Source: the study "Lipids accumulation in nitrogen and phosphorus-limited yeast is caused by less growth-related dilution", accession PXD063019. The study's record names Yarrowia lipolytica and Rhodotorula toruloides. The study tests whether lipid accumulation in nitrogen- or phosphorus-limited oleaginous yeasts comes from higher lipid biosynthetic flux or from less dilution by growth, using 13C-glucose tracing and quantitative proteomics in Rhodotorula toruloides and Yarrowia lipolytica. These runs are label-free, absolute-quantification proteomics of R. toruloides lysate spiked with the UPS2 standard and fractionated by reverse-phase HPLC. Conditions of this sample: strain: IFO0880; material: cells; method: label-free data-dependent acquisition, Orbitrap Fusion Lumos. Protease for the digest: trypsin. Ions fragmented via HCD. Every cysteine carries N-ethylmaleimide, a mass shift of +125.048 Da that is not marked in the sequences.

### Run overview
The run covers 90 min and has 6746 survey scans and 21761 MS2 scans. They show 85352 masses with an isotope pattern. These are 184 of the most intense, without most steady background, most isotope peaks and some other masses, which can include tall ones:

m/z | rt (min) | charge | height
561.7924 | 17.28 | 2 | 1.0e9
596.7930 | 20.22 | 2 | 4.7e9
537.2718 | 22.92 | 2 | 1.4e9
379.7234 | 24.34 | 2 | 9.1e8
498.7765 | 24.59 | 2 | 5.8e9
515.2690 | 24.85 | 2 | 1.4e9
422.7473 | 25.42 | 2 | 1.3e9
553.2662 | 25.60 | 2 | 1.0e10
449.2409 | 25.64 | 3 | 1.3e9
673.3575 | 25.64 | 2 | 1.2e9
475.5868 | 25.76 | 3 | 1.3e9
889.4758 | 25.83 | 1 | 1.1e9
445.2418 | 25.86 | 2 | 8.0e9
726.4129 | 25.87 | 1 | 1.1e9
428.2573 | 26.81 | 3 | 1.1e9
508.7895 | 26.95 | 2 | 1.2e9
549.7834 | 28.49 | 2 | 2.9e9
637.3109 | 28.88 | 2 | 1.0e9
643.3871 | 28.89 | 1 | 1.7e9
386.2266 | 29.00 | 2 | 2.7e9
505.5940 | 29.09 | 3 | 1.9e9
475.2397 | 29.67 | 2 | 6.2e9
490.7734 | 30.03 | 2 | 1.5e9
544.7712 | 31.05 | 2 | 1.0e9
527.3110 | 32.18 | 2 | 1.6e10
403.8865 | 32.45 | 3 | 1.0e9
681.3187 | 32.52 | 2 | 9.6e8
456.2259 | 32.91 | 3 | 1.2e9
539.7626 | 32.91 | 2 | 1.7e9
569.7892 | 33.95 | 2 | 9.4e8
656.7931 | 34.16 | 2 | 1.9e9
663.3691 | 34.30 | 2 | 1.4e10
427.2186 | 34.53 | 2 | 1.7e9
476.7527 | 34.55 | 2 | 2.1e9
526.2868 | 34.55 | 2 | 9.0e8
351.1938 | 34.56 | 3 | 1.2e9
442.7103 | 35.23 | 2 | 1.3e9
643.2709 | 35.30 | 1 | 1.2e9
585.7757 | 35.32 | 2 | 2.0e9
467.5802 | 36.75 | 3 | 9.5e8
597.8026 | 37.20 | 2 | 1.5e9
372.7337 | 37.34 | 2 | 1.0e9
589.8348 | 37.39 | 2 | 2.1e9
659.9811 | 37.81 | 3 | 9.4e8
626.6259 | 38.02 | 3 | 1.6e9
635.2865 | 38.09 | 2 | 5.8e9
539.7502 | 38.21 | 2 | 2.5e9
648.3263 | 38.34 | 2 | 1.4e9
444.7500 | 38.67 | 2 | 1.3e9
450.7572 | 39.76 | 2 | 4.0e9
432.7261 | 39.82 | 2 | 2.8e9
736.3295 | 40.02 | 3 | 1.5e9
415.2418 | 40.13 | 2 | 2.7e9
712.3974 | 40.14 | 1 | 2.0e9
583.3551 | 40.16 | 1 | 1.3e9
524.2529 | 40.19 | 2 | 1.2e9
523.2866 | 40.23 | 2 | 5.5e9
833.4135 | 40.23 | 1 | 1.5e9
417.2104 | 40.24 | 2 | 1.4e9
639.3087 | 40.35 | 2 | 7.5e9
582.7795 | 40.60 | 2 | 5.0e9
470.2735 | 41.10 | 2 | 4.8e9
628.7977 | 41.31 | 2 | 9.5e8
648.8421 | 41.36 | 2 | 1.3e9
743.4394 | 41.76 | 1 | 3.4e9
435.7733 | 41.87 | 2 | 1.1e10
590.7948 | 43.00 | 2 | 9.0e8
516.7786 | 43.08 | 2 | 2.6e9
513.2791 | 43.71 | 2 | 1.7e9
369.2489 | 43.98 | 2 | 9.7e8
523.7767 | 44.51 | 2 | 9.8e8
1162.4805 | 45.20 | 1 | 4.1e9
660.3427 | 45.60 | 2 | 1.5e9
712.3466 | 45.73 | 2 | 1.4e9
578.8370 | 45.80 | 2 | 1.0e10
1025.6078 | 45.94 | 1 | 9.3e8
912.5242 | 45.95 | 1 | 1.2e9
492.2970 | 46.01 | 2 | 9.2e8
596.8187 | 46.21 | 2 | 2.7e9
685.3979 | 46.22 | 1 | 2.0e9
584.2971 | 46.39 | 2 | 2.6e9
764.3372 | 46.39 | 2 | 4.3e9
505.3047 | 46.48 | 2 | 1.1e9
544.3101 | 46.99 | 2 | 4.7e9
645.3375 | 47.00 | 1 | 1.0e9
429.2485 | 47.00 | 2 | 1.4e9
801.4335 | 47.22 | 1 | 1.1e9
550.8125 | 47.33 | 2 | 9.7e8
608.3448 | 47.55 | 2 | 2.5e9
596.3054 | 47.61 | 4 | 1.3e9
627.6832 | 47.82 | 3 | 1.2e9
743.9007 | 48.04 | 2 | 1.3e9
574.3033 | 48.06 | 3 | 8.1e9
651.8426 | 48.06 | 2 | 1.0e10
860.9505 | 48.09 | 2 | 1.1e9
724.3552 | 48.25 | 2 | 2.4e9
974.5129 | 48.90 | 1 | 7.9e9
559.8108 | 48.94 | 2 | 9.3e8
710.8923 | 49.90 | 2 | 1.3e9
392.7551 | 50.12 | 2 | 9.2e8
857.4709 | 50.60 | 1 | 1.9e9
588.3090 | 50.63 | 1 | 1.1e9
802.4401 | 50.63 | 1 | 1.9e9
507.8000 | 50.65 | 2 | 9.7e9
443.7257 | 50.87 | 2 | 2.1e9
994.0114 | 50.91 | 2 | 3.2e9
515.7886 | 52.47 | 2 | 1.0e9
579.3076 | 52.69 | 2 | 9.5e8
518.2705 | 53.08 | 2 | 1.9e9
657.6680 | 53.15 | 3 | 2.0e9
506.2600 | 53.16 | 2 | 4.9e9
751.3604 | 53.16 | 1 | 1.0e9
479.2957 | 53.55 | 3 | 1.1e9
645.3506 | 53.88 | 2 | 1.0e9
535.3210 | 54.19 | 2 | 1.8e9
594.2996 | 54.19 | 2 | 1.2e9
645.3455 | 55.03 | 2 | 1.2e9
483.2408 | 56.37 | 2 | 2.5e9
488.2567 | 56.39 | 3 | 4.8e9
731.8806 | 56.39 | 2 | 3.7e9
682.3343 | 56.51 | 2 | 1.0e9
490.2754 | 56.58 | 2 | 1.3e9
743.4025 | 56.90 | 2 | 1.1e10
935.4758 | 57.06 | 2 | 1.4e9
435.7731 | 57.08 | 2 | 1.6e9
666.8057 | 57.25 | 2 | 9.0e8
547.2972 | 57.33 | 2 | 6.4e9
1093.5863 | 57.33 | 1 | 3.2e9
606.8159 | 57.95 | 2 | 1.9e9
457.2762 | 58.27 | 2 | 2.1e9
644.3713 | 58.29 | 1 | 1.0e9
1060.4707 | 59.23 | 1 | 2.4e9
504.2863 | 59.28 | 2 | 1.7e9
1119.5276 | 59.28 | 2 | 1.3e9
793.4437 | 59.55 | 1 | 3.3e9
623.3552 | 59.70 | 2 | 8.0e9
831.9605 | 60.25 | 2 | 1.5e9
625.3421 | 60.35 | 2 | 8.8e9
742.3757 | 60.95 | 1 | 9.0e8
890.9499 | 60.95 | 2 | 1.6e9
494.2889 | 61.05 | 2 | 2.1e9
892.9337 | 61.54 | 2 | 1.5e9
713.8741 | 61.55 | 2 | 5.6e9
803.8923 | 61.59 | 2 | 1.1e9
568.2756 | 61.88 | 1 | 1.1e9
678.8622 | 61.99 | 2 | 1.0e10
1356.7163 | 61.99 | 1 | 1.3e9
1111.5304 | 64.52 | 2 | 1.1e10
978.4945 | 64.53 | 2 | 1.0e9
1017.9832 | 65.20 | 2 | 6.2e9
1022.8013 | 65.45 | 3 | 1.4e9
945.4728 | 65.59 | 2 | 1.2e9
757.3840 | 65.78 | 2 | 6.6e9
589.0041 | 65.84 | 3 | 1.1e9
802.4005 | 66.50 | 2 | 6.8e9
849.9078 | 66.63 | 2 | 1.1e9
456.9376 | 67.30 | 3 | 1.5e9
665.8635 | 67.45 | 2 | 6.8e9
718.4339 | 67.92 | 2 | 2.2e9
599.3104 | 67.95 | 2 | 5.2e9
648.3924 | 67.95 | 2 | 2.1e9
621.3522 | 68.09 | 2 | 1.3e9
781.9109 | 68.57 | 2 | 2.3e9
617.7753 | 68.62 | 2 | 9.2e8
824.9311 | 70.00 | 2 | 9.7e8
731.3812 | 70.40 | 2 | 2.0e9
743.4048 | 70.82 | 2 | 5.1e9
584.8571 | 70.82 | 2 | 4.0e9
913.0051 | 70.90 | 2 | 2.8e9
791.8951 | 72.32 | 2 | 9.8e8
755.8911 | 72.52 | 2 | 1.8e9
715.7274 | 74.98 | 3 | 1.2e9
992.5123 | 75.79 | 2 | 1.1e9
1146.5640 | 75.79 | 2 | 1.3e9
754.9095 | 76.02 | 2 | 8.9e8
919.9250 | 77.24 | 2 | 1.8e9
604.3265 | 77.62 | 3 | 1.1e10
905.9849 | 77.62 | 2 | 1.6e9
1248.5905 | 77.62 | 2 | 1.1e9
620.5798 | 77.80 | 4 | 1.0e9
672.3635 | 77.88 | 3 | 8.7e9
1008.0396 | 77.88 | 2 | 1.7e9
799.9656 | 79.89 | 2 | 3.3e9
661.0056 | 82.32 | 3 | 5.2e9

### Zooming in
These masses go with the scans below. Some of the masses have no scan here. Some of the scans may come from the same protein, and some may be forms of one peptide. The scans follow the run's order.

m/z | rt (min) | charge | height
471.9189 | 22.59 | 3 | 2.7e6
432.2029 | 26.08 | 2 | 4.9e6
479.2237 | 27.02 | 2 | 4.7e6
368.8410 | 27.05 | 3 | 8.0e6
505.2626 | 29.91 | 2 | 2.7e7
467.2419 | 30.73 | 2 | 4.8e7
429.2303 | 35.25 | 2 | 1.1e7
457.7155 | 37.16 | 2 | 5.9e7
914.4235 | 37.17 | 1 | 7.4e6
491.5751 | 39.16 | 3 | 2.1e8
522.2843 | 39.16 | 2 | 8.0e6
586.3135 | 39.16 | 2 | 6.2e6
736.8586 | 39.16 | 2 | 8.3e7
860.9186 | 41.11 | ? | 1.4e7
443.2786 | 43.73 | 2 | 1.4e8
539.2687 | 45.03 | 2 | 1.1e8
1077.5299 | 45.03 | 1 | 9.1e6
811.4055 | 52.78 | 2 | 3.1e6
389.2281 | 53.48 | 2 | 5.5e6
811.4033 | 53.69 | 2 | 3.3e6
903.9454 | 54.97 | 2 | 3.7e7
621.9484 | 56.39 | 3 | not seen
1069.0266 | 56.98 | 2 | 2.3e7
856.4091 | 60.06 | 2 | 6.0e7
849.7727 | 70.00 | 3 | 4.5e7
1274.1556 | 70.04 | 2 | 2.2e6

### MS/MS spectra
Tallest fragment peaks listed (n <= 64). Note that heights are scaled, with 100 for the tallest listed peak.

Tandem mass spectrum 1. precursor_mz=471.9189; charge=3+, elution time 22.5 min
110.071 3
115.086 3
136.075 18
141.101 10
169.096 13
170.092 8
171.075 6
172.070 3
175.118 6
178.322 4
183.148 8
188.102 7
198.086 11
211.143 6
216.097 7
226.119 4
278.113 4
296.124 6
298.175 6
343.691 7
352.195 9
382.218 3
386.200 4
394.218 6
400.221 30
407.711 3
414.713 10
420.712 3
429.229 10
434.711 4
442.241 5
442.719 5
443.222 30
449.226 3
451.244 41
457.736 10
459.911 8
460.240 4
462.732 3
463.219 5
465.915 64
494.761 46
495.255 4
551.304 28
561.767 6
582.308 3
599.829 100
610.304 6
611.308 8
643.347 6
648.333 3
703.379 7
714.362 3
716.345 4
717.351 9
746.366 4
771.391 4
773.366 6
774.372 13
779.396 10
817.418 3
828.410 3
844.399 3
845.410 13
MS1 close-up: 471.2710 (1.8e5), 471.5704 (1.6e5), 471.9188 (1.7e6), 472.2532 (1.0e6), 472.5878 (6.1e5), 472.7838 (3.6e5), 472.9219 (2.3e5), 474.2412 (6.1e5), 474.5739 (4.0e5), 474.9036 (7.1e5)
Call: QSPLSPTPSSTRR
Confidence: confident
Alternatives: nothing close
Source protein: Adenylate kinase (FGENESH: predicted gene_7.363, A0A0K3CHK1)
Identified fragments:
ion	m/z
y1	175.118
y6	703.379
y6++	352.195
y8++	451.244
y9++	494.761
y10++	551.304
y11++	599.829
y11+++	400.221
y12++	643.347
y12+++	429.229
b2	216.097
y8-H2O++	442.241
b2-H2O	198.086
b3-NH3	296.124
b5-H2O	495.255
b12-H2O++	611.308
a2	188.102
precursor-H2O+++	465.915
int PL-CO	183.148
int PL	211.143
int SPL	298.175

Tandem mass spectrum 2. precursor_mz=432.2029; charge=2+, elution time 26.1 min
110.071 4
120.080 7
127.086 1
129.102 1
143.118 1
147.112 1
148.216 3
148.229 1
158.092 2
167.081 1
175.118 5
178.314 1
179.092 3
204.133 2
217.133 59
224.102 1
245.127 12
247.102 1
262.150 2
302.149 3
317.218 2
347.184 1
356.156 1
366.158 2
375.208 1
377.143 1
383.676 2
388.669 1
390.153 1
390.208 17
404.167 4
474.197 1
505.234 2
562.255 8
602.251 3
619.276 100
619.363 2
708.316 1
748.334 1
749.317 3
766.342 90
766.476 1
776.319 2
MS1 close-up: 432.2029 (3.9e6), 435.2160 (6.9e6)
Call: PFGGDQSR
Confidence: confident
Alternatives: nothing close
Source protein: BY PROTMAP: gi|342321228|gb|EGU13163.1| Nucleoporin-interacting protein NIC96 [Rhodotorula glutinis ATCC 204091] (FGENESH: predicted gene_7.4, A0A0K3CFL4)
Identified fragments:
ion	m/z
y1	175.118
y2	262.150
y3	390.208
y4	505.234
y5	562.255
y6	619.276
y7	766.342
y7++	383.676
b2	245.127
b3	302.149
b5	474.197
b6	602.251
y1-NH3	158.092
y7-H2O	748.334
y7-NH3	749.317
a2	217.133
int FGGD	377.143
imm(F)	120.080

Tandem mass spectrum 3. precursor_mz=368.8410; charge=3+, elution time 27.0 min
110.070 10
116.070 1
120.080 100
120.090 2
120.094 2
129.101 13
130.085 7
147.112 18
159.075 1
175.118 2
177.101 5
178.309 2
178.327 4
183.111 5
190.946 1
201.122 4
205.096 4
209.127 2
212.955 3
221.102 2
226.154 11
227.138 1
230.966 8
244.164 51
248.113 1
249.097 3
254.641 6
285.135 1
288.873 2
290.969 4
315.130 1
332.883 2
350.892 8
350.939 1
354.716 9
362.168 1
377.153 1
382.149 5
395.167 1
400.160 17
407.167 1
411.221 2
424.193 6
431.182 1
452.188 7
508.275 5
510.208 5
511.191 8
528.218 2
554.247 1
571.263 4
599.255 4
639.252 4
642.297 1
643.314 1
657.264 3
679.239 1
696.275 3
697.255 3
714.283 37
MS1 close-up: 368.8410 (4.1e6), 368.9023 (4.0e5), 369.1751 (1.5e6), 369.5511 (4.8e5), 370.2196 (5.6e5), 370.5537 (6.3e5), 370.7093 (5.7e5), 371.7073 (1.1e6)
Call: FGEQHFDPK
Confidence: likely
Alternatives: nothing close
Source protein: BY PROTMAP: gi|342321228|gb|EGU13163.1| Nucleoporin-interacting protein NIC96 [Rhodotorula glutinis ATCC 204091] (FGENESH: predicted gene_7.4, A0A0K3CFL4), if the peptide is right
Identified fragments:
ion	m/z
y1	147.112
y2	244.164
y5	643.314
b2	205.096
b5	599.255
b7++	431.182
y1-H2O	129.101
y1-NH3	130.085
y2-H2O	226.154
y2-NH3	227.138
a2	177.101
int HF	285.135
int GEQ	315.130
int EQH-H2O	377.153
int EQH	395.167
int HFD	400.160
int GEQH	452.188
int QHFD	528.218
imm(H)	110.070
imm(F)	120.080

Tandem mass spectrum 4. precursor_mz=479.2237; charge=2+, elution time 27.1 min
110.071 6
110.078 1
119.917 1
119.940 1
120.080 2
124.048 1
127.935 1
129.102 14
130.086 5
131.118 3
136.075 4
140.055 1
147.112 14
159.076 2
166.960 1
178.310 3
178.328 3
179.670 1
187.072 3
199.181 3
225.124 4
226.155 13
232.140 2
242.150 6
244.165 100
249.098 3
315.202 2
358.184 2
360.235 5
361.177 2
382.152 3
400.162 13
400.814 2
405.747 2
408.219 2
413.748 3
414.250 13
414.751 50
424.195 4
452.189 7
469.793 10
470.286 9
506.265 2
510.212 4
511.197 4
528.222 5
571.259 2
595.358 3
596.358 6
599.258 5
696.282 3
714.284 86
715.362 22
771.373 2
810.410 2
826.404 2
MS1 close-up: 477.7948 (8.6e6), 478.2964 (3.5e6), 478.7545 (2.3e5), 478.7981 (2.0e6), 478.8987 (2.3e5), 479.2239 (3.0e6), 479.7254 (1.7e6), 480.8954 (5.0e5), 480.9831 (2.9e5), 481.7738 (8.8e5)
Call: GEQHFDPK
Confidence: probable
Alternatives: nothing close
Source protein: BY PROTMAP: gi|342321228|gb|EGU13163.1| Nucleoporin-interacting protein NIC96 [Rhodotorula glutinis ATCC 204091] (FGENESH: predicted gene_7.4, A0A0K3CFL4)
Identified fragments:
ion	m/z
y1	147.112
y2	244.165
y4	506.265
y6	771.373
b2	187.072
b4	452.189
b5	599.258
b6	714.284
y1-H2O	129.102
y1-NH3	130.086
y2-H2O	226.155
b6-H2O	696.282
a2	159.076
a4	424.195
a5	571.259
int HFD	400.162
int QHFD	528.222
imm(H)	110.071
imm(F)	120.080

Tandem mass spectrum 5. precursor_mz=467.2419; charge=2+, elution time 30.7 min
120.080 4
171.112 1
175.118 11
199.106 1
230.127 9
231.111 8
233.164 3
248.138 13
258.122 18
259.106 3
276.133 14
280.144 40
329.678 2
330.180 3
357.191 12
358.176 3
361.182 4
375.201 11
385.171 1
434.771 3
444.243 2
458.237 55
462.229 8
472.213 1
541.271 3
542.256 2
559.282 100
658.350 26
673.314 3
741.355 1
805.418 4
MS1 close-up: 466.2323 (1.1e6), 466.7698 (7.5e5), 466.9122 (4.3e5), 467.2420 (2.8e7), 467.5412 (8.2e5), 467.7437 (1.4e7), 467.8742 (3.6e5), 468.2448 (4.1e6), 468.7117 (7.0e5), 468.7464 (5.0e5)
Call: none found

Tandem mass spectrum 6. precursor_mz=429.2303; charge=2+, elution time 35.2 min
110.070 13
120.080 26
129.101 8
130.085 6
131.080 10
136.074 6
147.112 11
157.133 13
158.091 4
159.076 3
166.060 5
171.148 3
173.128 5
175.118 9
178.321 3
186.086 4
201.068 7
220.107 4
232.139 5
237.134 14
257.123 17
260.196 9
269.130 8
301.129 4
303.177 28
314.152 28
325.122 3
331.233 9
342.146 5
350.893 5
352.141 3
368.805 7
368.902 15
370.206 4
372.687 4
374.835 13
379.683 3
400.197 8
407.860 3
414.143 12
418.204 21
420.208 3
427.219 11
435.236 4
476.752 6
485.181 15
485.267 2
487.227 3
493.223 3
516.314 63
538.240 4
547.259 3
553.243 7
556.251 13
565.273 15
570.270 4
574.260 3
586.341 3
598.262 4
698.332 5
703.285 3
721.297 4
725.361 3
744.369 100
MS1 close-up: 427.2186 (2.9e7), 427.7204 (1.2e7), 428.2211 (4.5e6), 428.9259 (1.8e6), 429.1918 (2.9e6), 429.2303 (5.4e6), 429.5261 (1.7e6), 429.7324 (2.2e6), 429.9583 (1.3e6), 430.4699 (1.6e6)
Call: LCGQALK
Confidence: likely
Alternatives: nothing close
Source protein: BY PROTMAP: gi|472587851|gb|EMS25347.1| aryl-alcohol dehydrogenase [Rhodosporidium toruloides NP11] gi|647401647|emb|CDR48029.1| RHTO0S15e05204g1_1 [Rhodosporidium toruloides] (FGENESH: predicted gene_7.325, A0A0K3CEC9), if the peptide is right
Identified fragments:
ion	m/z
y1	147.112
y2	260.196
y3	331.233
y5	516.314
y6	744.369
y6++	372.687
b2	342.146
b5	598.262
y1-H2O	129.101
y1-NH3	130.085
a2	314.152
a5	570.270
int GQA	257.123
int GQAL	370.206
int CGQ	414.143
int CGQA	485.181
Looks chimeric with: VHYSSM(ox)FDAGR (3+), giving y1 175.118, y2 232.139, b2 237.134, y3 303.177, b3 400.197, y4 418.204, b4 487.227, y5 565.273, b5 574.260, b6 721.297

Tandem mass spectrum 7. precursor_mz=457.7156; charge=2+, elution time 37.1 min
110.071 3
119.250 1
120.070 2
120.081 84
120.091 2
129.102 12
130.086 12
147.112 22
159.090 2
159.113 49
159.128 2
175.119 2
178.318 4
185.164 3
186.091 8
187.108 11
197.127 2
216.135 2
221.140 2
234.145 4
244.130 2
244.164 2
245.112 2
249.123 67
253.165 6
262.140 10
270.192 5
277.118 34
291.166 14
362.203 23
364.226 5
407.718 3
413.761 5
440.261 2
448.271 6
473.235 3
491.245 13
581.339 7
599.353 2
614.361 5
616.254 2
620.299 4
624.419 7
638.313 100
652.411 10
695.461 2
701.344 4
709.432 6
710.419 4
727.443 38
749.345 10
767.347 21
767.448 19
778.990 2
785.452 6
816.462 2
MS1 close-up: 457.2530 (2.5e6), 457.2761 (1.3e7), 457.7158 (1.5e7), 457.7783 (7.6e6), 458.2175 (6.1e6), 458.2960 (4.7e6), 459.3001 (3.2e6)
Call: FEFEAGSK
Confidence: confident
Alternatives: nothing close
Source protein: Elongation factor Ts, mitochondrial (FGENESH: predicted gene_17.84, A0A0K3CS77)
Identified fragments:
ion	m/z
y1	147.112
y2	234.145
y3	291.166
y4	362.203
y5	491.245
y6	638.313
b2	277.118
y1-H2O	129.102
y1-NH3	130.086
y2-H2O	216.135
y5-H2O	473.235
y6-H2O	620.299
y7-H2O	749.345
a2	249.123
imm(F)	120.081

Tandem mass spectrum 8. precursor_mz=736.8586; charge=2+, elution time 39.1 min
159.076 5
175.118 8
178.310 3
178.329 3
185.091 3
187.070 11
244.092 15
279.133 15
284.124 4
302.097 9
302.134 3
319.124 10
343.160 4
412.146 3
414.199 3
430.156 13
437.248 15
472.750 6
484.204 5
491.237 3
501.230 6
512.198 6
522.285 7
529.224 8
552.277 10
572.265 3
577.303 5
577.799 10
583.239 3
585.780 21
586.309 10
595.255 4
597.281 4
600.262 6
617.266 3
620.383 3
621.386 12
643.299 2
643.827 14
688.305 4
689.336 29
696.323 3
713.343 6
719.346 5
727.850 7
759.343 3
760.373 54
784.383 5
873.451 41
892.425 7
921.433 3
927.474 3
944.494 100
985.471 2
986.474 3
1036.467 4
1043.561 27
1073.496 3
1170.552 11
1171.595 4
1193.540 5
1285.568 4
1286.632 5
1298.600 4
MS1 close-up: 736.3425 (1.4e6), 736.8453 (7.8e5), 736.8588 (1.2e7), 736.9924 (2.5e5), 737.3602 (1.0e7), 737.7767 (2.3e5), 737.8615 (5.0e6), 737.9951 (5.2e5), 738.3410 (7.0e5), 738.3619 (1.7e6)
Call: GEDQVALAHDYVR
Confidence: confident
Alternatives: nothing close
Source protein: BY PROTMAP: gi|342321228|gb|EGU13163.1| Nucleoporin-interacting protein NIC96 [Rhodotorula glutinis ATCC 204091] (FGENESH: predicted gene_7.4, A0A0K3CFL4)
Identified fragments:
ion	m/z
y1	175.118
y3	437.248
y4	552.277
y5	689.336
y6	760.373
y7	873.451
y8	944.494
y8++	472.750
y9	1043.561
y9++	522.285
y10++	586.309
y11++	643.827
b2	187.070
b3	302.097
b4	430.156
b5	529.224
b6	600.262
b7	713.343
b8	784.383
b9	921.433
b10	1036.467
b12	1298.600
y8-NH3	927.474
y10-H2O++	577.303
y10-NH3++	577.799
b4-H2O	412.146
b5-NH3	512.198
b6-NH3	583.239
b7-NH3	696.323
a2	159.076
a5	501.230
a6	572.265
precursor-H2O++	727.850
int DQ	244.092
int DQV	343.160
int DQVA	414.199

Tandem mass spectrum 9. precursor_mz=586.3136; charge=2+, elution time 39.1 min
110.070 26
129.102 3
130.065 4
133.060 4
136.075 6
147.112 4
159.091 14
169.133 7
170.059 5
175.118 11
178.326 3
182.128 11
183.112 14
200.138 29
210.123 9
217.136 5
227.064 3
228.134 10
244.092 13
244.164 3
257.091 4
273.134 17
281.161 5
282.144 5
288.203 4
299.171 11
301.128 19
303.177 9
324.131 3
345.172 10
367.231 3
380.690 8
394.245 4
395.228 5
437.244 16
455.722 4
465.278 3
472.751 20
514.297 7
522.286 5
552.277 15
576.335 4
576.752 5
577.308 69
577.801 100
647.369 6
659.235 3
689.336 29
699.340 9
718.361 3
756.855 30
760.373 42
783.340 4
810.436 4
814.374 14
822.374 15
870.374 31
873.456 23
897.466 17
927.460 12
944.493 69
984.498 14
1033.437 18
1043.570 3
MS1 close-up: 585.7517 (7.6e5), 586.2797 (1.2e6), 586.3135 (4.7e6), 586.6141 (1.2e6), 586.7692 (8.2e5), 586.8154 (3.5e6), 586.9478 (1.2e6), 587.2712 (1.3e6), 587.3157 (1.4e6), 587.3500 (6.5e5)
Against scan 8, the neutral mass is about 301.09 Da lighter. The two peak together, so the shorter may have broken off the longer in the ion source. The peaks in common include scan 8's y4, y5, y6, y7, y8, y8++, y9 and y9++. Shifted by that mass: that scan's b5 to 228.134 (b2 here), b6 to 299.171 (b3 here).
Call: QVALAHDYVR
Confidence: confident
Alternatives: nothing close
Source protein: BY PROTMAP: gi|342321228|gb|EGU13163.1| Nucleoporin-interacting protein NIC96 [Rhodotorula glutinis ATCC 204091] (FGENESH: predicted gene_7.4, A0A0K3CFL4)
Identified fragments:
ion	m/z
y1	175.118
y4	552.277
y5	689.336
y5++	345.172
y6	760.373
y6++	380.690
y7	873.456
y8	944.493
y8++	472.751
y9	1043.570
y9++	522.286
b2	228.134
b3	299.171
y8-NH3	927.460
b2-H2O	210.123
b3-H2O	281.161
b3-NH3	282.144
b4-H2O	394.245
b4-NH3	395.228
b5-H2O	465.278
a2	200.138
precursor-H2O++	577.308
precursor-NH3++	577.801
int AHD	324.131
imm(H)	110.070
imm(Y)	136.075

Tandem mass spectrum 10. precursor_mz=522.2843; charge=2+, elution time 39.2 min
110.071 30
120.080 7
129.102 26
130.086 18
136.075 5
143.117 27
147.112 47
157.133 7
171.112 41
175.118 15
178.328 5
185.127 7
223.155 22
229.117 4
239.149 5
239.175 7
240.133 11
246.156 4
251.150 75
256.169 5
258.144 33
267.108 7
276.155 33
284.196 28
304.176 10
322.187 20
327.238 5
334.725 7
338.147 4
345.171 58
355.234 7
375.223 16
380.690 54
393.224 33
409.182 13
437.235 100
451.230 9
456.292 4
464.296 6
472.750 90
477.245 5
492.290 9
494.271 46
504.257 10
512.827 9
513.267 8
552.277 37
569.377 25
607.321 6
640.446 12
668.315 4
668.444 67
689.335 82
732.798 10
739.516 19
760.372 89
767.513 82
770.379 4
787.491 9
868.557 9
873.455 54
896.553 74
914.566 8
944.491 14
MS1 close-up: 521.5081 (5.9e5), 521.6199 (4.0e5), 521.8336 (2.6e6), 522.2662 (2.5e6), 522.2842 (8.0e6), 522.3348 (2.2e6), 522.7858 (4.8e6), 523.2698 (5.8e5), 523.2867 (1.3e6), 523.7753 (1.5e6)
Relative to scan 9, the neutral mass is about 128.06 Da lighter. The two peak together, so the shorter may have broken off the longer in the ion source. The peaks in common include scan 9's y4, y5, y5++, y6, y6++, y7, y8 and y8++. Shifted by that mass: that scan's b3 to 171.112 (b2 here).
Call: VALAHDYVR
Confidence: confident
Alternatives: nothing close
Source protein: BY PROTMAP: gi|342321228|gb|EGU13163.1| Nucleoporin-interacting protein NIC96 [Rhodotorula glutinis ATCC 204091] (FGENESH: predicted gene_7.4, A0A0K3CFL4)
Identified fragments:
ion	m/z
y1	175.118
y4	552.277
y5	689.335
y5++	345.171
y6	760.372
y6++	380.690
y7	873.455
y7++	437.235
y8	944.491
y8++	472.750
b2	171.112
b3	284.196
b4	355.234
b5	492.290
b6	607.321
b7	770.379
a2	143.117
a4	327.238
a5	464.296
int AL-CO	157.133
int AL	185.127
int LAH	322.187
int ALAH	393.224
imm(H)	110.071
imm(Y)	136.075

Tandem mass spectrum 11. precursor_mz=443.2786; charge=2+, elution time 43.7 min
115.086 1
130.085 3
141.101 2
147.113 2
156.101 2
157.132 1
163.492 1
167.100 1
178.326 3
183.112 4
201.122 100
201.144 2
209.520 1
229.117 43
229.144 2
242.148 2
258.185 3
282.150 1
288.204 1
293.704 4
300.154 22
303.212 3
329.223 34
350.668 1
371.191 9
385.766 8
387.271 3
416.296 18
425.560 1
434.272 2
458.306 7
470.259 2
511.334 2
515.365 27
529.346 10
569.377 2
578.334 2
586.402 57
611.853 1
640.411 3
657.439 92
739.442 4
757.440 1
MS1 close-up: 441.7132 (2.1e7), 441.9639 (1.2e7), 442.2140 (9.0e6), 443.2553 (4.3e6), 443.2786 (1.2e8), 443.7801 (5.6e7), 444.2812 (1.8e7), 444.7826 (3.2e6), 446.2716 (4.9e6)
Call: DLAAVLRK
Confidence: confident
Alternatives: nothing close
Source protein: BY PROTMAP: gi|342321228|gb|EGU13163.1| Nucleoporin-interacting protein NIC96 [Rhodotorula glutinis ATCC 204091] (FGENESH: predicted gene_7.4, A0A0K3CFL4)
Identified fragments:
ion	m/z
y1	147.113
y2	303.212
y3	416.296
y4	515.365
y4++	258.185
y5	586.402
y5++	293.704
y6	657.439
y6++	329.223
y7++	385.766
b2	229.117
b3	300.154
b4	371.191
b5	470.259
b7	739.442
y1-NH3	130.085
y5-NH3	569.377
y6-NH3	640.411
a2	201.122
precursor-H2O++	434.272
int AAV	242.148

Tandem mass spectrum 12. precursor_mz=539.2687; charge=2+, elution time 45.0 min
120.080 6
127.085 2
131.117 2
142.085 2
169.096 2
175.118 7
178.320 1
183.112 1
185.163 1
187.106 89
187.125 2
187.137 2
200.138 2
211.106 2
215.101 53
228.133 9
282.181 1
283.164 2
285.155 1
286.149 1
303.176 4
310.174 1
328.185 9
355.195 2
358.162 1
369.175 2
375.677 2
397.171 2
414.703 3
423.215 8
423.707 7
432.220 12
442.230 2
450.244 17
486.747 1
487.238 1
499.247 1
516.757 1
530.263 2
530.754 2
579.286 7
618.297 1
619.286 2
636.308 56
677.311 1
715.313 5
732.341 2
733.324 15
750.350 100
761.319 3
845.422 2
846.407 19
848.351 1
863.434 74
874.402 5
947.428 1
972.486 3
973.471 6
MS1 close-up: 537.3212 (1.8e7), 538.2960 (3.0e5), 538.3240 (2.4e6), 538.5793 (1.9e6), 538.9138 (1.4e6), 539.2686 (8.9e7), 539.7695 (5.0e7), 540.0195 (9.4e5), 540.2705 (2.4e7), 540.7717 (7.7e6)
Call: DVLNGEFQR
Confidence: confident
Alternatives: nothing close
Source protein: BY PROTMAP: gi|342321228|gb|EGU13163.1| Nucleoporin-interacting protein NIC96 [Rhodotorula glutinis ATCC 204091] (FGENESH: predicted gene_7.4, A0A0K3CFL4)
Identified fragments:
ion	m/z
y1	175.118
y2	303.176
y3	450.244
y4	579.286
y5	636.308
y6	750.350
y6++	375.677
y7	863.434
y7++	432.220
b2	215.101
b3	328.185
b4	442.230
b5	499.247
y2-NH3	286.149
y5-H2O	618.297
y5-NH3	619.286
y6-H2O	732.341
y6-NH3	733.324
y7-H2O	845.422
y7-NH3	846.407
y7-H2O++	423.215
y7-NH3++	423.707
b3-H2O	310.174
a2	187.106
precursor-H2O++	530.263
precursor-NH3++	530.754
int LN-CO	200.138
int LN	228.133
int LNG	285.155
imm(F)	120.080

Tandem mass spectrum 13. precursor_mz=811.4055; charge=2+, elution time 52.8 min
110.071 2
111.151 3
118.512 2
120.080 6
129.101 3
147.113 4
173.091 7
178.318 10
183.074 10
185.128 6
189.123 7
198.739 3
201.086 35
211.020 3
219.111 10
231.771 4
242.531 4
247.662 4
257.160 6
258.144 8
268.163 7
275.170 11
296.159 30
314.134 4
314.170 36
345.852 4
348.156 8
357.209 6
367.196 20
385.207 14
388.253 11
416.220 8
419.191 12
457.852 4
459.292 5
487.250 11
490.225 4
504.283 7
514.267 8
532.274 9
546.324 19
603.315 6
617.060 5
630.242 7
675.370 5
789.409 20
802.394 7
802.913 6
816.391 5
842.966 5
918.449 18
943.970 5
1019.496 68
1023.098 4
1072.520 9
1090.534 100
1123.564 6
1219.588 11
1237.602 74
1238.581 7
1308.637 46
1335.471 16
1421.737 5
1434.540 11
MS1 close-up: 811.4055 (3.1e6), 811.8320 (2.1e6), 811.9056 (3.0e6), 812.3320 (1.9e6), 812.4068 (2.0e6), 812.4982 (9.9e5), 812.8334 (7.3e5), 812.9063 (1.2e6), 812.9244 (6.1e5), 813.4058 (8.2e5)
Call: EALAFATENESAIQK
Confidence: confident
Alternatives: nothing close
Source protein: BY PROTMAP: gi|342321228|gb|EGU13163.1| Nucleoporin-interacting protein NIC96 [Rhodotorula glutinis ATCC 204091] (FGENESH: predicted gene_7.4, A0A0K3CFL4)
Identified fragments:
ion	m/z
y1	147.113
y2	275.170
y3	388.253
y4	459.292
y5	546.324
y6	675.370
y7	789.409
y8	918.449
y9	1019.496
y10	1090.534
y11	1237.602
y12	1308.637
y13	1421.737
b2	201.086
b3	314.170
b4	385.207
b5	532.274
b6	603.315
y1-H2O	129.101
y2-H2O	257.160
y2-NH3	258.144
y10-H2O	1072.520
y11-H2O	1219.588
b2-H2O	183.074
b3-H2O	296.159
b4-H2O	367.196
b5-H2O	514.267
a2	173.091
a4	357.209
a5	504.283
precursor-H2O++	802.394
int AL	185.128
int AF	219.111
imm(F)	120.080

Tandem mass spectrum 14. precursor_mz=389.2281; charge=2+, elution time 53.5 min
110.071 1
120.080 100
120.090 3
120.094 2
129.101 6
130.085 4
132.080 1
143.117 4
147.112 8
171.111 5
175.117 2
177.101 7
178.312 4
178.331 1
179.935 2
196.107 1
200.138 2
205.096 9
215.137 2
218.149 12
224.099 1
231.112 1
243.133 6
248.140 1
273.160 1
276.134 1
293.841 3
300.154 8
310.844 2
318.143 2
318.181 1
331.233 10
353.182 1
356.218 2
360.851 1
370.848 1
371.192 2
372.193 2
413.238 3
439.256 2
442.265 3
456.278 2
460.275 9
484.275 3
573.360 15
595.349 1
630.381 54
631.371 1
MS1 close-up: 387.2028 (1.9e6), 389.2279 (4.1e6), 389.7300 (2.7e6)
Call: FGLELAK
Confidence: probable
Alternatives: nothing close
Source protein: BY PROTMAP: gi|342321228|gb|EGU13163.1| Nucleoporin-interacting protein NIC96 [Rhodotorula glutinis ATCC 204091] (FGENESH: predicted gene_7.4, A0A0K3CFL4)
Identified fragments:
ion	m/z
y1	147.112
y2	218.149
y3	331.233
y4	460.275
y5	573.360
y6	630.381
b2	205.096
b3	318.181
y1-H2O	129.101
y1-NH3	130.085
y2-H2O	200.138
y4-H2O	442.265
a2	177.101
int GL-CO	143.117
int GL	171.111
int LE-CO	215.137
int LE	243.133
int GLE	300.154
int LEL	356.218
int GLEL	413.238
imm(F)	120.080

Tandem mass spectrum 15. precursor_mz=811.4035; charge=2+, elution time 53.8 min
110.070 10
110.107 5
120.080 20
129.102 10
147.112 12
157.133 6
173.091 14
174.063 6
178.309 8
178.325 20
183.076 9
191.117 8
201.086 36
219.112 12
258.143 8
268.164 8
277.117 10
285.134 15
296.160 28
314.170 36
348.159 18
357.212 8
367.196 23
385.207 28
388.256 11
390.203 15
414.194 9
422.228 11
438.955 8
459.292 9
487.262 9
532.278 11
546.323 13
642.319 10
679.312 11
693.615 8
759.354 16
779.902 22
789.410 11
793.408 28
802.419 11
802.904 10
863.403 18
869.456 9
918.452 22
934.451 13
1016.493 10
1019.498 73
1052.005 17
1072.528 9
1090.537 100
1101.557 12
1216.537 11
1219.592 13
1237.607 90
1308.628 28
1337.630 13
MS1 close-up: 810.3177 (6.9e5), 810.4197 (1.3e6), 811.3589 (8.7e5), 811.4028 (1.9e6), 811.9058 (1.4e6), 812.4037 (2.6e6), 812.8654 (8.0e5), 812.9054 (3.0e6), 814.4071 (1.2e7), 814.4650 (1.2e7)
Same precursor as scan 13. Recurring here: that scan's y4, y5, y7, y8, y9, y10, y11 and y12.
Call: EALAFATENESAIQK
Confidence: confident
Alternatives: nothing close
Source protein: BY PROTMAP: gi|342321228|gb|EGU13163.1| Nucleoporin-interacting protein NIC96 [Rhodotorula glutinis ATCC 204091] (FGENESH: predicted gene_7.4, A0A0K3CFL4)
Identified fragments:
ion	m/z
y1	147.112
y3	388.256
y4	459.292
y5	546.323
y7	789.410
y8	918.452
y9	1019.498
y10	1090.537
y11	1237.607
y12	1308.628
b2	201.086
b3	314.170
b4	385.207
b5	532.278
y1-H2O	129.102
y2-NH3	258.143
y10-H2O	1072.528
y11-H2O	1219.592
b2-H2O	183.076
b3-H2O	296.160
b4-H2O	367.196
b12-H2O	1216.537
a2	173.091
a4	357.212
precursor-NH3++	802.904
int AF-CO	191.117
int AF	219.112
imm(F)	120.080

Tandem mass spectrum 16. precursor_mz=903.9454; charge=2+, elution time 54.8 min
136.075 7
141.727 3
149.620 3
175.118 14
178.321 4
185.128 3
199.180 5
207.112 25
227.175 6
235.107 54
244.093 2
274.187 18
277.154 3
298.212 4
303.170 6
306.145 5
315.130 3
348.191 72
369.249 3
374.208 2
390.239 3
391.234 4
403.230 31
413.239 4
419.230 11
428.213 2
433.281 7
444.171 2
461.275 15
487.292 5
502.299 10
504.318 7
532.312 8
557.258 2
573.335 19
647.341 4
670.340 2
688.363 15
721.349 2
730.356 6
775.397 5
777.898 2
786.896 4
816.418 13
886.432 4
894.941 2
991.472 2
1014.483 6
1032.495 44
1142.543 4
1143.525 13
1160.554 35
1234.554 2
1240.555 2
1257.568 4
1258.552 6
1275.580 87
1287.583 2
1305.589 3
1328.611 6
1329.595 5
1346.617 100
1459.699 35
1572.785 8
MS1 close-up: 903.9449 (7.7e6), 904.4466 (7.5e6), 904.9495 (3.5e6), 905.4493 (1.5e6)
Call: AYLLADQESQDAVEVR
Confidence: confident
Alternatives: nothing close
Source protein: BY PROTMAP: gi|342321228|gb|EGU13163.1| Nucleoporin-interacting protein NIC96 [Rhodotorula glutinis ATCC 204091] (FGENESH: predicted gene_7.4, A0A0K3CFL4)
Identified fragments:
ion	m/z
y1	175.118
y2	274.187
y3	403.230
y4	502.299
y5	573.335
y6	688.363
y7	816.418
y9	1032.495
y10	1160.554
y11	1275.580
y12	1346.617
y13	1459.699
y13++	730.356
y14	1572.785
y14++	786.896
b2	235.107
b3	348.191
b4	461.275
b5	532.312
b6	647.341
b7	775.397
b9	991.472
b11	1234.554
b12	1305.589
y9-H2O	1014.483
y10-H2O	1142.543
y10-NH3	1143.525
y11-H2O	1257.568
y11-NH3	1258.552
y12-H2O	1328.611
y12-NH3	1329.595
y13-H2O++	721.349
y14-H2O++	777.898
b8-H2O	886.432
b12-H2O	1287.583
a2	207.112
a4	433.281
a5	504.318
precursor-H2O++	894.941
int LA	185.128
int LL-CO	199.180
int LL	227.175
int DQ	244.093
int YL	277.154
int LLA	298.212
int ADQ	315.130
int YLL	390.239
int LLAD	413.239
int LADQ	428.213
int ADQE	444.171
imm(Y)	136.075

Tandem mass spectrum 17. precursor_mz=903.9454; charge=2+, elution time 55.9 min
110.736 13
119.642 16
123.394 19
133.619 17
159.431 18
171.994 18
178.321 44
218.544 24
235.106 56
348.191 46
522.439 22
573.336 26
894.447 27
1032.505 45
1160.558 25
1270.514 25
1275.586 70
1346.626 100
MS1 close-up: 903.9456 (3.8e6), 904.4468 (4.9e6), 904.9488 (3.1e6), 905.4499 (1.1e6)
Same precursor as scan 16. The peaks in common include scan 16's b2, b3, y5, y9, y10, y11 and y12.
Call: AYLLADQESQDAVEVR
Confidence: probable
Alternatives: nothing close
Source protein: BY PROTMAP: gi|342321228|gb|EGU13163.1| Nucleoporin-interacting protein NIC96 [Rhodotorula glutinis ATCC 204091] (FGENESH: predicted gene_7.4, A0A0K3CFL4)
Identified fragments:
ion	m/z
y5	573.336
y9	1032.505
y10	1160.558
y11	1275.586
y12	1346.626
b2	235.106
b3	348.191

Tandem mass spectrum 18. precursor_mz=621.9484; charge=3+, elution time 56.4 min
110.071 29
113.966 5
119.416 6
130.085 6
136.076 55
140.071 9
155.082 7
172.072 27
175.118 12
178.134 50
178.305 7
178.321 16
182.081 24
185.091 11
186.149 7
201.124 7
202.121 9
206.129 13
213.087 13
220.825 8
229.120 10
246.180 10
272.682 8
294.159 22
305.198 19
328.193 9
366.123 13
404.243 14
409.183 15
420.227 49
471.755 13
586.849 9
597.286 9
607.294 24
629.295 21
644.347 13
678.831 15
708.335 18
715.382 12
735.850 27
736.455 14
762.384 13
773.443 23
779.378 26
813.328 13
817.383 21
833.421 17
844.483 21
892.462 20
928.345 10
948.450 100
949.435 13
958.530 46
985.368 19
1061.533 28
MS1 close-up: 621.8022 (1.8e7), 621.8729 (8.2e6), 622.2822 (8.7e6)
Call: ETYNVCHLATGDM(ox)LR
Confidence: confident
Alternatives: nothing close
Source protein: Adenylate kinase (FGENESH: predicted gene_7.363, A0A0K3CHK1)
Identified fragments:
ion	m/z
y1	175.118
y5	607.294
y6	708.335
y7	779.378
y8	892.462
y10++	629.295
y11++	678.831
y12++	735.850
y13++	817.383
y7-CH4SO	715.382
b2-H2O	213.087
imm(H)	110.071
imm(Y)	136.076

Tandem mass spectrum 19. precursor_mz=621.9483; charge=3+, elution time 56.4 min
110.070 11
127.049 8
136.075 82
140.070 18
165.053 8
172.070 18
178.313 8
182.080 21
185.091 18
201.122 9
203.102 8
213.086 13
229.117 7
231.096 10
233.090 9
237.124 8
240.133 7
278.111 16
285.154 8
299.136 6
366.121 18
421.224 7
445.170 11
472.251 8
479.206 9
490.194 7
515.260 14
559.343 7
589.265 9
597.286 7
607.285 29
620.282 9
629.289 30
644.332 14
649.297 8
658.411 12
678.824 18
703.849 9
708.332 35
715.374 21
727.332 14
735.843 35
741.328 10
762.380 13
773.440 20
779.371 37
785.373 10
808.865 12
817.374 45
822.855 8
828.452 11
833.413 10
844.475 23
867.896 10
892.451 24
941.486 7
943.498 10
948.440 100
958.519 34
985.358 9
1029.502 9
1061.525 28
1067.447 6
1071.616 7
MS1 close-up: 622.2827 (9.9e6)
The same precursor as scan 18 and at about the same time. Shared peaks include that scan's y5, y6, y7, y8, y11++, y12++ and y13++.
Call: ETYNVCHLATGDM(ox)LR
Confidence: confident
Alternatives: nothing close
Source protein: Adenylate kinase (FGENESH: predicted gene_7.363, A0A0K3CHK1)
Identified fragments:
ion	m/z
y5	607.285
y6	708.332
y7	779.371
y8	892.451
y9	1029.502
y9++	515.260
y11++	678.824
y12++	735.843
y13++	817.374
y14++	867.896
b2	231.096
b10++	629.289
y6-CH4SO	644.332
y7-CH4SO	715.374
y8-CH4SO	828.452
y12-NH3++	727.332
y13-CH4SO++	785.373
y13-NH3++	808.865
b2-H2O	213.086
b4-H2O	490.194
b5-H2O	589.265
b8-H2O	1067.447
b10-H2O++	620.282
a2	203.102
int YN	278.111
int CH	366.121
int CHL	479.206
imm(H)	110.070
imm(Y)	136.075

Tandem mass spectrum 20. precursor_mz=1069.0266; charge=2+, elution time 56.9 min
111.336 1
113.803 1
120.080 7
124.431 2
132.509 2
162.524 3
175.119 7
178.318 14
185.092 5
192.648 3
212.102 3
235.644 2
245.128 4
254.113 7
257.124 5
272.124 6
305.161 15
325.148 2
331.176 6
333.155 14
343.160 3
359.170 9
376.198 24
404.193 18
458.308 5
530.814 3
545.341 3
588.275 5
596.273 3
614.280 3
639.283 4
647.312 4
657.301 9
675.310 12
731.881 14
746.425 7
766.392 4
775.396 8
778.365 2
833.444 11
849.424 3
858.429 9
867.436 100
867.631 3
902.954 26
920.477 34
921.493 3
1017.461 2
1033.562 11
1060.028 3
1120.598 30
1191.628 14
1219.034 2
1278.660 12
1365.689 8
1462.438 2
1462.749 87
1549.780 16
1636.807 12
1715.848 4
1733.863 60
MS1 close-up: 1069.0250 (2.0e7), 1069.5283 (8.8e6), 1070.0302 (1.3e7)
Call: AGGFAPSSPSSASISSSNSGLLR
Confidence: confident
Alternatives: nothing close
Source protein: non-specific serine/threonine protein kinase (FGENESH: predicted gene_2.335, A0A0K3C9W8)
Identified fragments:
ion	m/z
y1	175.119
y4	458.308
y5	545.341
y8	833.444
y9	920.477
y10	1033.562
y11	1120.598
y12	1191.628
y13	1278.660
y14	1365.689
y15	1462.749
y15++	731.881
y16	1549.780
y16++	775.396
y17	1636.807
y18	1733.863
y18++	867.436
y19++	902.954
b4	333.155
b5	404.193
b7	588.275
b8	675.310
b12	1017.461
y16-H2O++	766.392
y18-H2O	1715.848
y18-H2O++	858.429
b8-H2O	657.301
a4	305.161
a5	376.198
a8	647.312
precursor-H2O++	1060.028
int PS	185.092
int PSS-H2O	254.113
int PSS	272.124
int APSS	343.160
imm(F)	120.080

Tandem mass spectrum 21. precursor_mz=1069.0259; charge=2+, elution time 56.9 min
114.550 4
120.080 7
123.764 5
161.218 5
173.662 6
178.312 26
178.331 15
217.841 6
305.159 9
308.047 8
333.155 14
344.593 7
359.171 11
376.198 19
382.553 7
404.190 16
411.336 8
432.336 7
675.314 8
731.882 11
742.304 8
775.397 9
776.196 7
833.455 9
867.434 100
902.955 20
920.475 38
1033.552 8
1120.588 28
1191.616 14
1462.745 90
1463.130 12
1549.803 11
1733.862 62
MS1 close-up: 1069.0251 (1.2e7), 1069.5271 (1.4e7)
Same precursor as scan 20 and at about the same time. The peaks in common include scan 20's y12, y15, y15++, y16, y16++, y18, y18++ and y19++.
Call: AGGFAPSSPSSASISSSNSGLLR
Confidence: probable
Alternatives: nothing close
Source protein: non-specific serine/threonine protein kinase (FGENESH: predicted gene_2.335, A0A0K3C9W8)
Identified fragments:
ion	m/z
y8	833.455
y9	920.475
y10	1033.552
y11	1120.588
y12	1191.616
y15	1462.745
y15++	731.882
y16	1549.803
y16++	775.397
y18	1733.862
y18++	867.434
y19++	902.955
b4	333.155
b5	404.190
b8	675.314
a4	305.159
a5	376.198
imm(F)	120.080

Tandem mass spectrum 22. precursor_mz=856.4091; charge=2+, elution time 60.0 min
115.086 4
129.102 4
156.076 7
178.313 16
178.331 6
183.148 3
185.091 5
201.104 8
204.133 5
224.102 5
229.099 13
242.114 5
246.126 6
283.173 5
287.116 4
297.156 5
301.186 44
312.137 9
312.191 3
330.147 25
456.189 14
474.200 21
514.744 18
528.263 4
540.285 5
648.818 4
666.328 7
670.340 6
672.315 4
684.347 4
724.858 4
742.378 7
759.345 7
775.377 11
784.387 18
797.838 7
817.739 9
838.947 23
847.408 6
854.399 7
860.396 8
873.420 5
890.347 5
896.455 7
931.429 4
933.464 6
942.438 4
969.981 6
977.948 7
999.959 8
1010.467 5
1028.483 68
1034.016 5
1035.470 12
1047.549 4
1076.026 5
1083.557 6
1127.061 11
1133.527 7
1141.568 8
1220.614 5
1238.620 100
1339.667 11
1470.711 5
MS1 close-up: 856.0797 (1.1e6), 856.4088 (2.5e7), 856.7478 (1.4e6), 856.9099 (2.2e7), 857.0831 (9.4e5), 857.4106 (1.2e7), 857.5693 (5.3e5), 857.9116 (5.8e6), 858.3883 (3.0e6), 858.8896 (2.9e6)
Call: GSPMTPLPATSGSLQMH
Confidence: confident
Alternatives: nothing close
Source protein: BY PROTMAP: gi|342321228|gb|EGU13163.1| Nucleoporin-interacting protein NIC96 [Rhodotorula glutinis ATCC 204091] (FGENESH: predicted gene_7.4, A0A0K3CFL4)
Identified fragments:
ion	m/z
y1	156.076
y2	287.116
y4	528.263
y6	672.315
y7	759.345
y8	860.396
y9	931.429
y10	1028.483
y10++	514.744
y11	1141.568
y12	1238.620
y13	1339.667
y13++	670.340
y14	1470.711
y15++	784.387
b3	242.114
b5	474.200
b7	684.347
y10-H2O	1010.467
y12-H2O	1220.614
y15-H2O++	775.377
b3-H2O	224.102
b5-H2O	456.189
b7-H2O	666.328
precursor-H2O++	847.408
int SP	185.091
int PM-CO	201.104
int PM	229.099
int PMT-H2O	312.137
int TPL	312.191
int PMT	330.147
int PMTPL	540.285

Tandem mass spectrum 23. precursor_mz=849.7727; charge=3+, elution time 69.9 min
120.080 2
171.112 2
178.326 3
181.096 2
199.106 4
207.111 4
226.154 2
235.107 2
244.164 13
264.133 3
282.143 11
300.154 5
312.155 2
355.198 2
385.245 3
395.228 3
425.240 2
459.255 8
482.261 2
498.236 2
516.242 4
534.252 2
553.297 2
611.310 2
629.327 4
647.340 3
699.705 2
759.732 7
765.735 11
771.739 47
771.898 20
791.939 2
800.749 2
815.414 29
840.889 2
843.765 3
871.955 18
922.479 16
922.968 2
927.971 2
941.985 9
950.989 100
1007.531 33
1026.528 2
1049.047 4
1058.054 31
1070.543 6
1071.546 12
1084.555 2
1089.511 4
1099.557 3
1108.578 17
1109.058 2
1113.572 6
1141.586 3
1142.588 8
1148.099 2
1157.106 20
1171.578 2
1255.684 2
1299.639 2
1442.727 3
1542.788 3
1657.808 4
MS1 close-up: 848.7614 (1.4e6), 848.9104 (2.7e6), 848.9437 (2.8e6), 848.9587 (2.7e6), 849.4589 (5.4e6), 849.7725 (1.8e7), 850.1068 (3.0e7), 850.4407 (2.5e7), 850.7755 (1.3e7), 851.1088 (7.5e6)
Call: FSPTTIGTLSPLSRPPSSFDSQPK
Confidence: confident
Alternatives: nothing close
Source protein: Uncharacterized protein (FGENESH: predicted gene_2.264, A0A0K3C6C7)
Identified fragments:
ion	m/z
y2	244.164
y4	459.255
y10	1089.511
y14	1542.788
y14++	771.898
y15++	815.414
y16++	871.955
y17++	922.479
y18++	950.989
y19++	1007.531
y20++	1058.054
y21++	1108.578
y22++	1157.106
y22+++	771.739
y23+++	800.749
b2	235.107
b5	534.252
b6	647.340
y2-H2O	226.154
y3-NH3	355.198
y18-H2O++	941.985
y20-H2O++	1049.047
y22-H2O++	1148.099
b5-H2O	516.242
b6-H2O	629.327
b11-H2O	1084.555
a2	207.111
precursor-H2O+++	843.765
int IG	171.112
int PT-H2O	181.096
int PT	199.106
int PPS-H2O	264.133
int PPS	282.143
int PTT	300.154
int IGTL	385.245
imm(F)	120.080

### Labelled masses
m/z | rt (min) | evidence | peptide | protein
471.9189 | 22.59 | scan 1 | QSPLSPTPSSTRR | Adenylate kinase (A0A0K3CHK1)
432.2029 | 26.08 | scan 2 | PFGGDQSR | BY PROTMAP: gi|342321228|gb|EGU13163.1| Nucleoporin-interacting protein NIC96 [Rhodotorula glutinis ATCC 204091] (A0A0K3CFL4)
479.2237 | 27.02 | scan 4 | GEQHFDPK | BY PROTMAP: gi|342321228|gb|EGU13163.1| Nucleoporin-interacting protein NIC96 [Rhodotorula glutinis ATCC 204091] (A0A0K3CFL4)
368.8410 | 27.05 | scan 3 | FGEQHFDPK (uncertain) | BY PROTMAP: gi|342321228|gb|EGU13163.1| Nucleoporin-interacting protein NIC96 [Rhodotorula glutinis ATCC 204091] (A0A0K3CFL4), if the peptide is right
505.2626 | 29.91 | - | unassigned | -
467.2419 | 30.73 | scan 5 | unassigned | -
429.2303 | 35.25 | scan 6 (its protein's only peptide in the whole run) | LCGQALK (uncertain) | BY PROTMAP: gi|472587851|gb|EMS25347.1| aryl-alcohol dehydrogenase [Rhodosporidium toruloides NP11] gi|647401647|emb|CDR48029.1| RHTO0S15e05204g1_1 [Rhodosporidium toruloides] (A0A0K3CEC9), if the peptide is right (rests on one peptide)
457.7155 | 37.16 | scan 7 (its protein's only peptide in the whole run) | FEFEAGSK | Elongation factor Ts, mitochondrial (A0A0K3CS77) (rests on one peptide)
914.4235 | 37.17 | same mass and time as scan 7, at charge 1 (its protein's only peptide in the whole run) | FEFEAGSK | Elongation factor Ts, mitochondrial (A0A0K3CS77) (rests on one peptide)
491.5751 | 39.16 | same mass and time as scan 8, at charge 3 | GEDQVALAHDYVR | BY PROTMAP: gi|342321228|gb|EGU13163.1| Nucleoporin-interacting protein NIC96 [Rhodotorula glutinis ATCC 204091] (A0A0K3CFL4)
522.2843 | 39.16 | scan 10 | VALAHDYVR | BY PROTMAP: gi|342321228|gb|EGU13163.1| Nucleoporin-interacting protein NIC96 [Rhodotorula glutinis ATCC 204091] (A0A0K3CFL4)
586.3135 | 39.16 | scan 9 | QVALAHDYVR | BY PROTMAP: gi|342321228|gb|EGU13163.1| Nucleoporin-interacting protein NIC96 [Rhodotorula glutinis ATCC 204091] (A0A0K3CFL4)
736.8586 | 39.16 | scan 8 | GEDQVALAHDYVR | BY PROTMAP: gi|342321228|gb|EGU13163.1| Nucleoporin-interacting protein NIC96 [Rhodotorula glutinis ATCC 204091] (A0A0K3CFL4)
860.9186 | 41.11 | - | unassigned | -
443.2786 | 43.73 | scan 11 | DLAAVLRK | BY PROTMAP: gi|342321228|gb|EGU13163.1| Nucleoporin-interacting protein NIC96 [Rhodotorula glutinis ATCC 204091] (A0A0K3CFL4)
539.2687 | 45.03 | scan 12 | DVLNGEFQR | BY PROTMAP: gi|342321228|gb|EGU13163.1| Nucleoporin-interacting protein NIC96 [Rhodotorula glutinis ATCC 204091] (A0A0K3CFL4)
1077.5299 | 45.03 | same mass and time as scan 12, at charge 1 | DVLNGEFQR | BY PROTMAP: gi|342321228|gb|EGU13163.1| Nucleoporin-interacting protein NIC96 [Rhodotorula glutinis ATCC 204091] (A0A0K3CFL4)
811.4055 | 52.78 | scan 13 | EALAFATENESAIQK | BY PROTMAP: gi|342321228|gb|EGU13163.1| Nucleoporin-interacting protein NIC96 [Rhodotorula glutinis ATCC 204091] (A0A0K3CFL4)
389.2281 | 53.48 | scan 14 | FGLELAK | BY PROTMAP: gi|342321228|gb|EGU13163.1| Nucleoporin-interacting protein NIC96 [Rhodotorula glutinis ATCC 204091] (A0A0K3CFL4)
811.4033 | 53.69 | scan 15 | EALAFATENESAIQK | BY PROTMAP: gi|342321228|gb|EGU13163.1| Nucleoporin-interacting protein NIC96 [Rhodotorula glutinis ATCC 204091] (A0A0K3CFL4)
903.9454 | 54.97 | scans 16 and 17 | AYLLADQESQDAVEVR | BY PROTMAP: gi|342321228|gb|EGU13163.1| Nucleoporin-interacting protein NIC96 [Rhodotorula glutinis ATCC 204091] (A0A0K3CFL4)
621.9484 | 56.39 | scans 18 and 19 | ETYNVCHLATGDM(ox)LR | Adenylate kinase (A0A0K3CHK1)
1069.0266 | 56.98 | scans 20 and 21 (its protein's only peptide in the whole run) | AGGFAPSSPSSASISSSNSGLLR | non-specific serine/threonine protein kinase (A0A0K3C9W8) (rests on one peptide)
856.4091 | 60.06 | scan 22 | GSPMTPLPATSGSLQMH | BY PROTMAP: gi|342321228|gb|EGU13163.1| Nucleoporin-interacting protein NIC96 [Rhodotorula glutinis ATCC 204091] (A0A0K3CFL4)
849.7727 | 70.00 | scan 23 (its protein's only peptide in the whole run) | FSPTTIGTLSPLSRPPSSFDSQPK | Uncharacterized protein (A0A0K3C6C7) (rests on one peptide)
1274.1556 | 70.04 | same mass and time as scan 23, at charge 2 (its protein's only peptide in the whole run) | FSPTTIGTLSPLSRPPSSFDSQPK | Uncharacterized protein (A0A0K3C6C7) (rests on one peptide)

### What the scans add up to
- Scans 1, 18 and 19: 2 peptides of Adenylate kinase (FGENESH: predicted gene_7.363, A0A0K3CHK1). These scans cover residues 130-142 and 694-708 of its 891 residues.
- Scans 2, 4, 8, 9, 10, 11, 12, 13, 14, 15, 16, 17 and 22: 11 peptides of BY PROTMAP: gi|342321228|gb|EGU13163.1| Nucleoporin-interacting protein NIC96 [Rhodotorula glutinis ATCC 204091] (FGENESH: predicted gene_7.4, A0A0K3CFL4). These scans cover residues 646-652, 1026-1042, 1103-1111, 1122-1137, 1221-1235, 1335-1342, 1344-1351, 1461-1473 and 1705-1712 of its 1753 residues. Scan 3 may belong here too.